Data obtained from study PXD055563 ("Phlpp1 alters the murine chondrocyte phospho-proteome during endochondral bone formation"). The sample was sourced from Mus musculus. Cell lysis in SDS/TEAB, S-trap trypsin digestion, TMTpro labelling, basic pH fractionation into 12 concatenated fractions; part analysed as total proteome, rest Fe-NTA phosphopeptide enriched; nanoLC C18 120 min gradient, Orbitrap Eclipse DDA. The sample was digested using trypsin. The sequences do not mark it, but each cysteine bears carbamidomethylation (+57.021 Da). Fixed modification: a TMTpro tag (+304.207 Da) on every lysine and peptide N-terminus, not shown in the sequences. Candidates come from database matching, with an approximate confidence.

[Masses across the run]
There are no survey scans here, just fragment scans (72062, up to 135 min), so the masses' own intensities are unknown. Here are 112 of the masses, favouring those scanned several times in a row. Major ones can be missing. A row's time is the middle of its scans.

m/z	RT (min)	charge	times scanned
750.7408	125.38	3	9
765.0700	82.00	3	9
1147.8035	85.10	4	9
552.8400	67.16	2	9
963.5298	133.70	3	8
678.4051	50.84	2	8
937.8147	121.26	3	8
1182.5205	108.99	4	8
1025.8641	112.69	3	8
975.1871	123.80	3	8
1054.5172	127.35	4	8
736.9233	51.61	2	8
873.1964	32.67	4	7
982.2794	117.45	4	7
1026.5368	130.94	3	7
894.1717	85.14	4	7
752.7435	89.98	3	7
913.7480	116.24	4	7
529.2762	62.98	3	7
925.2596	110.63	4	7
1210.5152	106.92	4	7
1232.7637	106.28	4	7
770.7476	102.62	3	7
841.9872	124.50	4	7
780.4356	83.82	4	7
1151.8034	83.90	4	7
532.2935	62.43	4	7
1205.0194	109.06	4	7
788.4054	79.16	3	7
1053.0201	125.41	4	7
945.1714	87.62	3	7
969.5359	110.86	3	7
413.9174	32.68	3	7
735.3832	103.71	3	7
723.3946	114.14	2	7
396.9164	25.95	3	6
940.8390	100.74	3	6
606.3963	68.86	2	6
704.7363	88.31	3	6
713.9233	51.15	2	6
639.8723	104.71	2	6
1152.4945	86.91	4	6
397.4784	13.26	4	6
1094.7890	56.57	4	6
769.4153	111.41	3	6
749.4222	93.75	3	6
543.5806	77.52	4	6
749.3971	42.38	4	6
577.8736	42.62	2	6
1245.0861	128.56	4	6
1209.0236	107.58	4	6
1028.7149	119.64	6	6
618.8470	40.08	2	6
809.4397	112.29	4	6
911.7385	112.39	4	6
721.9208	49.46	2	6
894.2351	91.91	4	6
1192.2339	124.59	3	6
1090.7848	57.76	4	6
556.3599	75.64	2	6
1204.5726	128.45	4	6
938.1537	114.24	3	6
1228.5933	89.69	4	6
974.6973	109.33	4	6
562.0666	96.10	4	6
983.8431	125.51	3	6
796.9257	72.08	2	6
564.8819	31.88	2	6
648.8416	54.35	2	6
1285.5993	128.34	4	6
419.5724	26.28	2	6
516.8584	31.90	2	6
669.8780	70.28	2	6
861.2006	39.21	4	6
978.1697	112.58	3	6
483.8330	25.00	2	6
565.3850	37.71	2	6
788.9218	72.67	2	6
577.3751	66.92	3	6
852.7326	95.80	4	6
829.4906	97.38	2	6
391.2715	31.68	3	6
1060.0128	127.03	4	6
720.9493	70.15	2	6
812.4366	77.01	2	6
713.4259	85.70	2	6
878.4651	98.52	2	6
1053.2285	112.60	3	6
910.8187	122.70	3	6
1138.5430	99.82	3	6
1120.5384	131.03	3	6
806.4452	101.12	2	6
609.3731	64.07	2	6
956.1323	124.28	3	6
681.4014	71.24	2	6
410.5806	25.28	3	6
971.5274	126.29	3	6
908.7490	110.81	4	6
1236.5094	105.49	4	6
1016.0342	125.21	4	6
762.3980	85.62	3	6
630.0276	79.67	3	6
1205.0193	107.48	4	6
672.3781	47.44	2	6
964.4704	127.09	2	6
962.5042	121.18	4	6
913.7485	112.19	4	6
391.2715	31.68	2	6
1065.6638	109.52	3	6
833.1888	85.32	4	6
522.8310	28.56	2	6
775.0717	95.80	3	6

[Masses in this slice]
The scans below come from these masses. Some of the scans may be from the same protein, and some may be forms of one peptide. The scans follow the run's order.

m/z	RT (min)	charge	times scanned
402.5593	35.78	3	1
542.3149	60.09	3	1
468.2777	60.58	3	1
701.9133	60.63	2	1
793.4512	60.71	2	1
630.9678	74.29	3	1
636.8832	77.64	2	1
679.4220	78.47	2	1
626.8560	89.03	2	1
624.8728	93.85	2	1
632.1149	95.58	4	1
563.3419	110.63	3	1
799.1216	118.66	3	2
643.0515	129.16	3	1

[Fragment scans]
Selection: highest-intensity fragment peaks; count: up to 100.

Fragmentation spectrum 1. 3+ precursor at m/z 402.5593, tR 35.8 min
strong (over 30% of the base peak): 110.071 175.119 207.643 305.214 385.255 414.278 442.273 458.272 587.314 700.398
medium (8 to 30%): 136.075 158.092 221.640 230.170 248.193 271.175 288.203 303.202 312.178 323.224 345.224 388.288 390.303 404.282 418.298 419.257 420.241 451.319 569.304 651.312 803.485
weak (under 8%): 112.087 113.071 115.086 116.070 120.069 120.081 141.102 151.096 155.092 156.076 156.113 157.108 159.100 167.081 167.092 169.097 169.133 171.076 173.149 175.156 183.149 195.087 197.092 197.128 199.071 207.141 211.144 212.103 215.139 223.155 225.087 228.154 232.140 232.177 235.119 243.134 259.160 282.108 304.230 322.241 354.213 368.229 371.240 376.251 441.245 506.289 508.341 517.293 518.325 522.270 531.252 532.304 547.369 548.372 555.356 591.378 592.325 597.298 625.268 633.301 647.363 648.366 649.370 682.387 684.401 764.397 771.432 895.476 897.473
Peak identities:
110.071  H immonium
112.087  R-NH3 immonium
157.108  y1-H2O
158.092  y1-NH3
175.119  y1
221.640  b1^2
271.175  y2-NH3
288.203  y2
305.214  tag ion
371.240  y3-CH4SO
414.278  a1
442.273  b1
458.272  y4-CH4SO
522.270  y4
555.356  b2
587.314  y5-CH4SO
633.301  y5-H2O
651.312  y5
684.401  b3
700.398  y6-CH4SO
764.397  y6
771.432  b4
Putative peptide: HIESM(ox)IR, probability 0.99

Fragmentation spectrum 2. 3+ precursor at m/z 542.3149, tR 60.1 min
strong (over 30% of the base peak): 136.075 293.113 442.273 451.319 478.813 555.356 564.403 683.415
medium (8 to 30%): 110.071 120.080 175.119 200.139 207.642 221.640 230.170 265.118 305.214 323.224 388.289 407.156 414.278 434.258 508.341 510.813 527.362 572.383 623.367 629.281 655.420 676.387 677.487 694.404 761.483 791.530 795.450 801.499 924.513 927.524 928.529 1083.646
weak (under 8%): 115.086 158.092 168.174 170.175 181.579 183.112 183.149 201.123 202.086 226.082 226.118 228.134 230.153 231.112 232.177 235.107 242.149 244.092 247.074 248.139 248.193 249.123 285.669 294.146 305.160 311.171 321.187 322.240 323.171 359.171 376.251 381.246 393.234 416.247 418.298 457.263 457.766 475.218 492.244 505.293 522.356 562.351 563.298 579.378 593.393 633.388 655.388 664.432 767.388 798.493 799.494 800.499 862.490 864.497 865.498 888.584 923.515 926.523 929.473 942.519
Peak identities:
110.071  H immonium
120.080  F immonium
221.640  b1^2
244.092  int ADG
305.214  tag ion
414.278  a1
442.273  b1
451.319  y1
457.263  b5-H2O^2
508.341  y2
527.362  a2
555.356  b2
623.367  y3
655.420  a3
676.387  y4-H2O
683.415  b3
694.404  y4
795.450  y5
924.513  y6-H2O
942.519  y6
Putative peptide: HIQFTADGK, probability 0.99

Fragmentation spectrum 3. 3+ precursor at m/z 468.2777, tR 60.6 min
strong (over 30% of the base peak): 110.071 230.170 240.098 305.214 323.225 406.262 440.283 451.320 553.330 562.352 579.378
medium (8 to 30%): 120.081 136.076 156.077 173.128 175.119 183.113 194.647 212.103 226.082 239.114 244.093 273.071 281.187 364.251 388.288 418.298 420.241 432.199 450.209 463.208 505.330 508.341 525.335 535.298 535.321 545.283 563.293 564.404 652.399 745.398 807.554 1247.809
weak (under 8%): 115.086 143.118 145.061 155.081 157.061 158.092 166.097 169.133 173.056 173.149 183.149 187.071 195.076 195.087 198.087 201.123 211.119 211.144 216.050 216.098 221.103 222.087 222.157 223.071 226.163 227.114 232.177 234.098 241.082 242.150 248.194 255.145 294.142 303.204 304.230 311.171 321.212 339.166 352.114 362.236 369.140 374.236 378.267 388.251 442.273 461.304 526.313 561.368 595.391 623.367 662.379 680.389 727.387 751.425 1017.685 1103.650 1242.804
Peak identities:
120.081  F immonium
226.163  y1^2
244.093  int AGD
305.214  tag ion
378.267  a1
406.262  b1
451.320  y1
508.341  y2
525.335  a2
535.321  b2-H2O
553.330  b2
623.367  y3
652.399  b3
662.379  y4-H2O
680.389  y4
751.425  y5
Putative peptide: TFVAGDGK, probability 0.99

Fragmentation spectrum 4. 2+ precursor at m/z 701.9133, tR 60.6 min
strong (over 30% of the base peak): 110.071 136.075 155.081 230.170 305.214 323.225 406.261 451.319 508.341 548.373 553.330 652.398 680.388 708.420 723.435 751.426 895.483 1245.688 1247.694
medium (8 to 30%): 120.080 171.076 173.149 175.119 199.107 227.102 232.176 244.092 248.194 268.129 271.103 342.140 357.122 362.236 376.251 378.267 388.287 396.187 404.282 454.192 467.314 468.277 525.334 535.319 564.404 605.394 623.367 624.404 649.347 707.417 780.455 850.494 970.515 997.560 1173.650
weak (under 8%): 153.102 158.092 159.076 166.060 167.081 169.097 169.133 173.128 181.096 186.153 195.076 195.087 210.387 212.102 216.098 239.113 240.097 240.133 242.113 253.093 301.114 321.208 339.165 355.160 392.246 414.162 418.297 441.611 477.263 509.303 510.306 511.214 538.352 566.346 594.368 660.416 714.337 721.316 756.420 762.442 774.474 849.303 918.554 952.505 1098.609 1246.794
Same neutral mass as scan 3, in a different charge state and at about the same time. Shared peaks include scan 3's b1, b2, b3, y1, y2, y3, y4 and y5.
Peak identities:
120.080  F immonium
244.092  int AGD
301.114  int AGDG
305.214  tag ion
378.267  a1
406.261  b1
451.319  y1
508.341  y2
525.334  a2
535.319  b2-H2O
553.330  b2
623.367  y3
624.404  a3
652.398  b3
680.388  y4
723.435  b4
751.426  y5
762.442  b5-H2O
780.455  b5
850.494  y6
895.483  b6
952.505  b7
997.560  y7
Putative peptide: TFVAGDGK, probability 0.99

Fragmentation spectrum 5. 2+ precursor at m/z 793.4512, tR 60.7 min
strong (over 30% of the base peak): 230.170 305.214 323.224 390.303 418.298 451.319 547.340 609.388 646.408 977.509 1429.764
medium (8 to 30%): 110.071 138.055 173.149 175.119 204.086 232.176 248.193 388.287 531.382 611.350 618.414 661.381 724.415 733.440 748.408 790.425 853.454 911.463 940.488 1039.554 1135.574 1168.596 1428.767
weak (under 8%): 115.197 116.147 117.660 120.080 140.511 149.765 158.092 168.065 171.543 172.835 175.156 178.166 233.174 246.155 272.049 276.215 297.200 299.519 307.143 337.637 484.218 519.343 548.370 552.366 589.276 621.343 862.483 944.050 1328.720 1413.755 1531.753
Peak identities:
305.214  tag ion
390.303  a1
418.298  b1
451.319  y1
519.343  a2
547.340  b2
552.366  y2
609.388  y3
618.414  a3
646.408  b3
724.415  y4
733.440  b4
853.454  y5
862.483  b5
940.488  y6
977.509  b6
1039.554  y7
1135.574  b8
1168.596  y8
Putative peptide: IEVSEDGTK, probability 0.99

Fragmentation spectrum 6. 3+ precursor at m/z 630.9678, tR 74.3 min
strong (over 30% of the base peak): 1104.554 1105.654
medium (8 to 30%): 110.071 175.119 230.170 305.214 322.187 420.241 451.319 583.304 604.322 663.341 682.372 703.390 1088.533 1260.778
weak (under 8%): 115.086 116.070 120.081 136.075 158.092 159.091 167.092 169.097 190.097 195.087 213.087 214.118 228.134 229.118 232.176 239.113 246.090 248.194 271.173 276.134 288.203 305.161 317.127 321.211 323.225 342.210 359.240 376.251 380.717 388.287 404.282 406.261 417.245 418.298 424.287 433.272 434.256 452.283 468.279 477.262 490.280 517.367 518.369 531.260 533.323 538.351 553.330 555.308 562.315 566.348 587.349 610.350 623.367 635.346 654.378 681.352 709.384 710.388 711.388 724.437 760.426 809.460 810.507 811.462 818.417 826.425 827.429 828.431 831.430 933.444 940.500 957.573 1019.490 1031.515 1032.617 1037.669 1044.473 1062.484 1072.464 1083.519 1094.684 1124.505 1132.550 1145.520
Peak identities:
136.075  Y immonium
158.092  y1-NH3
175.119  y1
271.173  y2-NH3
288.203  y2
305.214  tag ion
317.127  int NMA
342.210  y3-NH3
359.240  y3
420.241  b1
490.280  y4
555.308  a2
583.304  b2
604.322  y5
654.378  a3
682.372  b3
703.390  y6
818.417  y7
933.444  y8
1044.473  y9-H2O
1062.484  y9
1124.505  b7-CH4SO
1145.520  y10-CH4SO
Putative peptide: DYVM(ox)EDDVNMAIR, probability 0.99

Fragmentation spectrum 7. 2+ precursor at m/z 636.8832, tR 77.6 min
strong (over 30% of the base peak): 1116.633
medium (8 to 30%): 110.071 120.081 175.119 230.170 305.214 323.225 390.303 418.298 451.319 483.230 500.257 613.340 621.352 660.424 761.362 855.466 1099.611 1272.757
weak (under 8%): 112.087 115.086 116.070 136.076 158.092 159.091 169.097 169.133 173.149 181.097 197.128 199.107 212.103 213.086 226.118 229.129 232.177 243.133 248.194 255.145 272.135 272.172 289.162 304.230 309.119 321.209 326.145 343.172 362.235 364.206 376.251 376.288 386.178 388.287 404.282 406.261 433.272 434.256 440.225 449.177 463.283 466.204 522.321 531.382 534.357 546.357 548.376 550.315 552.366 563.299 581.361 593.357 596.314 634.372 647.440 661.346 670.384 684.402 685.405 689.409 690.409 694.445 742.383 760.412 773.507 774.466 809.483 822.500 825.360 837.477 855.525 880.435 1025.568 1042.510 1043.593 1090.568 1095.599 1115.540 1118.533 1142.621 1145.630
Peak identities:
112.087  R-NH3 immonium
158.092  y1-NH3
175.119  y1
272.135  y2-NH3
289.162  y2
305.214  tag ion
326.145  int PNN
386.178  y3-NH3
390.303  a1
418.298  b1
483.230  y4-NH3
500.257  y4
531.382  b2
596.314  y5-NH3
613.340  y5
660.424  b3
742.383  y6
773.507  b4
855.466  y7
1272.757  p
Putative peptide: IIELPNNR, probability 0.99

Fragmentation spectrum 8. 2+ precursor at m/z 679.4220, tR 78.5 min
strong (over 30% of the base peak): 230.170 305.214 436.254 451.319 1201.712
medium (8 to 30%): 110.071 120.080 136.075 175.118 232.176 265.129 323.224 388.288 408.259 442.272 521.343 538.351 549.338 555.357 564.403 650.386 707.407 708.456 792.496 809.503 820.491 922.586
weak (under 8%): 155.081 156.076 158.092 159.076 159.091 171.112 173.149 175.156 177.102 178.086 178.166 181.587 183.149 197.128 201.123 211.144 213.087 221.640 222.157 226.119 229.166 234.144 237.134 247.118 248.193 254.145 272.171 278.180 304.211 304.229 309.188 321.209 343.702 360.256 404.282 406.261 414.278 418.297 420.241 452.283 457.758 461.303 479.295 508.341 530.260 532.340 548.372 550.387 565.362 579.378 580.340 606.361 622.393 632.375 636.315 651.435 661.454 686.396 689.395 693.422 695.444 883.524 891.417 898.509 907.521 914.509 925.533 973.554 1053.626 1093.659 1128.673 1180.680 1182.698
Peak identities:
305.214  tag ion
408.259  a1
436.254  b1
451.319  y1
521.343  a2
538.351  y2
549.338  b2
622.393  a3
632.375  b3-H2O
650.386  b3
651.435  y3
689.395  b4-H2O
707.407  b4
708.456  y4
792.496  a5
809.503  y5
820.491  b5
907.521  b6
922.586  y6
Putative peptide: MITGLSK, probability 0.99

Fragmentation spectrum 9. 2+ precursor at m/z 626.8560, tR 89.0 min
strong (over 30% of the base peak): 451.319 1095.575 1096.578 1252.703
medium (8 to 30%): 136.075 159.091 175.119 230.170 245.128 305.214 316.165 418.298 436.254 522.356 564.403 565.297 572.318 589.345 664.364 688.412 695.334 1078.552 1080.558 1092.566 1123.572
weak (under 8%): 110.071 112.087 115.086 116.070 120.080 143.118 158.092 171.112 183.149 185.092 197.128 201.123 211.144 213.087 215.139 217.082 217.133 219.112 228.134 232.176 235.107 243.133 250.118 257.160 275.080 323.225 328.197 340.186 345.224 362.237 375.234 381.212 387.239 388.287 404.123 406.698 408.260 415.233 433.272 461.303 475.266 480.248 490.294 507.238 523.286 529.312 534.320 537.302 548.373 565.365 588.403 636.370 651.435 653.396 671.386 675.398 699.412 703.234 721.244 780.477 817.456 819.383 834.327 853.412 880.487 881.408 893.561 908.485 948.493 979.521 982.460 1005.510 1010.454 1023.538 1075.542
Peak identities:
112.087  R-NH3 immonium
120.080  F immonium
158.092  y1-NH3
175.119  y1
257.160  y2-NH3
305.214  tag ion
316.165  int PFA
328.197  y3-NH3
345.224  y3
408.260  a1
415.233  int VPFA
436.254  b1
475.266  y4-NH3
537.302  a2
565.297  b2
572.318  y5-NH3
589.345  y5
636.370  a3
664.364  b3
671.386  y6-NH3
688.412  y6
817.456  y7
880.487  a5
908.485  b5
979.521  b6
1252.703  p
Putative peptide: MEVPFAVR, probability 0.99

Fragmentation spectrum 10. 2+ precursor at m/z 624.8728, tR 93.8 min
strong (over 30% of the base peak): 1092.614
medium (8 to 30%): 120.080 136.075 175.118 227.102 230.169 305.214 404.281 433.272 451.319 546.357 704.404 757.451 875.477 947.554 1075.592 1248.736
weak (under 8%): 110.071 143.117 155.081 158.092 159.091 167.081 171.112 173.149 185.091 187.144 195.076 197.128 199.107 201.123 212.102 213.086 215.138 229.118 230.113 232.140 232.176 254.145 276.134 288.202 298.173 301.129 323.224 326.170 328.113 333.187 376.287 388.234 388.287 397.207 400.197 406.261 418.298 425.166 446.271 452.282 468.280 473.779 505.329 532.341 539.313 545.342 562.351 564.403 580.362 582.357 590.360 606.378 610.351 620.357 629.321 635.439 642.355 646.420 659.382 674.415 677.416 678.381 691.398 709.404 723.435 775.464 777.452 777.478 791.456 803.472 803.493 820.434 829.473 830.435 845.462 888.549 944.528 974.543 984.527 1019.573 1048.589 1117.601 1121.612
Peak identities:
158.092  y1-NH3
159.091  W immonium
175.118  y1
232.140  y2
305.214  tag ion
333.187  y3
376.287  a1
404.281  b1
446.271  y4
545.342  y5
590.360  b2
642.355  y6-NH3
659.382  y6
704.404  b3
803.472  b4
845.462  y7
1248.736  p
Putative peptide: VWNVITGR, probability 0.90
Probably co-isolated: QLQTLFQEEK/3 at m/z 624.70, with y1 451.319, b2 546.357, y2 580.362, b3 674.415, y3 709.404, b4 775.464, b5 888.549, y5 984.527

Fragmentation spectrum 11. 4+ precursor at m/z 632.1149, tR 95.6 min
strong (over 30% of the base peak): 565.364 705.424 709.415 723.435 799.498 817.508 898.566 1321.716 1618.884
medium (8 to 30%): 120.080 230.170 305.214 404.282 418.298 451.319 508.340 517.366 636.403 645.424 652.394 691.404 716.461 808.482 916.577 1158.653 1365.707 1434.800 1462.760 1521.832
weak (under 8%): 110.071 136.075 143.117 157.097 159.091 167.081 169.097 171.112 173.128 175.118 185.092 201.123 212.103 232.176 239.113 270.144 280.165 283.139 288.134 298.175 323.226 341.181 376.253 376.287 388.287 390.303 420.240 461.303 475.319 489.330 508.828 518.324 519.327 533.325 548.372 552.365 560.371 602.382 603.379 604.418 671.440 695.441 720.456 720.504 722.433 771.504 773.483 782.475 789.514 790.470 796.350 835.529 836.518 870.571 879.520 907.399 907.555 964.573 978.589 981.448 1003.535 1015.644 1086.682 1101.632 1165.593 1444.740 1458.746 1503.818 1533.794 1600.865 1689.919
Peak identities:
110.071  H immonium
120.080  F immonium
136.075  Y immonium
175.118  y1
280.165  int PSI-H2O
298.175  int PSI
305.214  tag ion
390.303  a1
418.298  b1
565.364  b2
636.403  b3
695.441  a4
705.424  b4-H2O
720.504  y3
723.435  b4
835.529  y4
836.518  b5
907.555  b6
964.573  y5
1101.632  y6
1158.653  y7
1321.716  y8
1434.800  y9
1503.818  y10-H2O
1521.832  y10
1600.865  y11-H2O
1618.884  y11
1689.919  y12
Putative peptide: IFASIAPSIYGHEDIKR, probability 0.99
Probably co-isolated: VLQATVVAVGSGGK/3 at m/z 632.06, with y1 451.319, y2 508.340, b2 517.366, b3 645.424, y4 652.394, y5 709.415, b4 716.461, y6 808.482, b5 817.508, y7 879.520, b6 916.577, y8 978.589, b7 1015.644, b8 1086.682

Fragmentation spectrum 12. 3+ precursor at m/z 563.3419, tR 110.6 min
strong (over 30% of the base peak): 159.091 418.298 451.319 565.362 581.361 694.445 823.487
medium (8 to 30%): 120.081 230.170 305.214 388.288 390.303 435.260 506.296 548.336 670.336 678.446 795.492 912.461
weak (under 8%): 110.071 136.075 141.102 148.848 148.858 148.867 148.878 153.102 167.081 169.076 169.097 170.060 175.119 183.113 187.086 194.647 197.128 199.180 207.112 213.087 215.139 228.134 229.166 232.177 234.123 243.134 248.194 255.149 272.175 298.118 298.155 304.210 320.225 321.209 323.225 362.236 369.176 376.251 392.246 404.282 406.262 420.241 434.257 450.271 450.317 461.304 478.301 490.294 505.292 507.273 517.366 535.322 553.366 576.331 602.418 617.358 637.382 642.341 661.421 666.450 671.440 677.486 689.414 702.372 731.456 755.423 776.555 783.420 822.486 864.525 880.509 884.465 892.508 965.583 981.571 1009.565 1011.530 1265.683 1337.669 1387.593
Peak identities:
136.075  Y immonium
159.091  W immonium
215.139  int LE-CO
228.134  int IN
243.134  int LE
305.214  tag ion
390.303  a1
418.298  b1
451.319  y1
548.336  y2-NH3
553.366  a2
565.362  y2
581.361  b2
661.421  y3-NH3
666.450  a3
678.446  y3
694.445  b3
795.492  a4
823.487  b4
864.525  y4
981.571  a5
1009.565  b5
Putative peptide: LYLEWINK via the M+1 peak, probability 0.99

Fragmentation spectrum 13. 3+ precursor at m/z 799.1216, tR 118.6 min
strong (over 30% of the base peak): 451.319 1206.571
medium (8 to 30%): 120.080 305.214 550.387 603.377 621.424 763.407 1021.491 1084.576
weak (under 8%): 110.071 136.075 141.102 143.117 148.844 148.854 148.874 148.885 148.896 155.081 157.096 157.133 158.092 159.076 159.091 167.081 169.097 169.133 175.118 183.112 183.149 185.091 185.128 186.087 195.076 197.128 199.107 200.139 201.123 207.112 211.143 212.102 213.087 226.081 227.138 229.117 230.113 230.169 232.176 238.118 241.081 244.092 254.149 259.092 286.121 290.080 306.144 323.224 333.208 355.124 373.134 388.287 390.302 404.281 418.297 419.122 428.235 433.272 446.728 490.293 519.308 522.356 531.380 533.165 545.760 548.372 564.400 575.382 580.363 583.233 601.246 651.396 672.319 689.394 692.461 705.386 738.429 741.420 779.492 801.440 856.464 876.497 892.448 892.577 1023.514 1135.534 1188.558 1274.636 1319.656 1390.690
Peak identities:
157.133  int AI-CO
158.092  int NA-CO
159.076  int SA
183.112  int LS-H2O
185.128  int AI
186.087  int NA
201.123  int LS
212.102  int SAA-H2O
226.081  int EN-H2O
230.113  int SAA
241.081  int EE-H2O
244.092  int EN
259.092  int EE
290.080  int CE
305.214  tag ion
355.124  int EEN-H2O
373.134  int EEN
419.122  int CEE
433.272  b1
451.319  y1
490.293  b2
533.165  int CEEN
550.387  y2
575.382  a3
603.377  b3
621.424  y3
692.461  y4
763.407  b4
779.492  y5
892.448  b5
892.577  y6
1021.491  b6
1135.534  b7
1188.558  b8-H2O
1206.571  b8
1319.656  b9
1390.690  b10
Putative peptide: QGICEENAIALLSAAVK, probability 0.99

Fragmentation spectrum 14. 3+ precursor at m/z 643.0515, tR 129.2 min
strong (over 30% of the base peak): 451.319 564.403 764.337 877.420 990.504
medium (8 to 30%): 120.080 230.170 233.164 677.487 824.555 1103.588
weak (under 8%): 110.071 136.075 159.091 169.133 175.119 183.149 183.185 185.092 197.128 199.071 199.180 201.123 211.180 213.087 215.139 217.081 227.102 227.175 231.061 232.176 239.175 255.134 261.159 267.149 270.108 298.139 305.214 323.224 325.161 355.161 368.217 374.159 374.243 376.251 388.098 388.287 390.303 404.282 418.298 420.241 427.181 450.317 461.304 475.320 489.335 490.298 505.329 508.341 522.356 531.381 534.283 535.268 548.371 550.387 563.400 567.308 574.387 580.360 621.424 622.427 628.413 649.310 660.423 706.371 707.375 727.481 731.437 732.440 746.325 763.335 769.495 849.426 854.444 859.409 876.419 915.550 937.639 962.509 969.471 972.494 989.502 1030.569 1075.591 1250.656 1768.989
Peak identities:
120.080  F immonium
199.180  int LL-CO
227.175  int LL
233.164  int LF-CO
261.159  int LF
305.214  tag ion
374.243  int LLF
420.241  b1
451.319  y1
535.268  b2
564.403  y2
649.310  b3
677.487  y3
746.325  b4-H2O
764.337  b4
824.555  y4
849.426  a5
859.409  b5-H2O
877.420  b5
937.639  y5
962.509  a6
972.494  b6-H2O
990.504  b6
1075.591  a7
1103.588  b7
1250.656  b8
Putative peptide: DN(deam)NDLLLFILK, probability 0.65; or DNN(deam)DLLLFILK, probability 0.30

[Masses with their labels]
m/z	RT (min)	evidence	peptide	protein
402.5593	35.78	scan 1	HIESM(ox)IR	Mcm2
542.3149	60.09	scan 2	HIQFTADGK	Apaf1
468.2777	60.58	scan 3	TFVAGDGK	Serpine2
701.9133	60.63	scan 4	TFVAGDGK	Serpine2
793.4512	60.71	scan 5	IEVSEDGTK	Serpine2
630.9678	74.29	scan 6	DYVM(ox)EDDVNMAIR	Mcm2
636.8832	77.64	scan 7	IIELPNNR	Apaf1
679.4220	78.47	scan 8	MITGLSK	Mcm2
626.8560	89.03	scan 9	MEVPFAVR	Serpine2
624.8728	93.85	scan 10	VWNVITGR	Apaf1
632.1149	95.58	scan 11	IFASIAPSIYGHEDIKR	Mcm2
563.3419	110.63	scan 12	LYLEWINK via the M+1 peak	Apaf1
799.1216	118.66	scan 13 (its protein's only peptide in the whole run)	QGICEENAIALLSAAVK	Rcbtb2 (rests on one peptide)
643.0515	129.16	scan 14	DN(deam)NDLLLFILK (site uncertain)	Mcm2

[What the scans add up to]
- Scans 1, 6, 8, 11 and 14: 5 peptides of DNA replication licensing factor MCM2 (Mcm2, P97310). These scans cover residues 463-469, 477-493, 766-772, 784-796 and 827-837 of its 904 residues.
- Scans 2, 7, 10 and 12: 4 peptides of Apoptotic protease-activating factor 1 (Apaf1, O88879). These scans cover residues 593-600, 987-994, 1008-1016 and 1069-1076 of its 1249 residues.
- Scans 3, 4, 5 and 9: 3 peptides of Glia-derived nexin (Serpine2, Q07235). These scans cover residues 122-129, 206-213 and 344-352 of its 397 residues.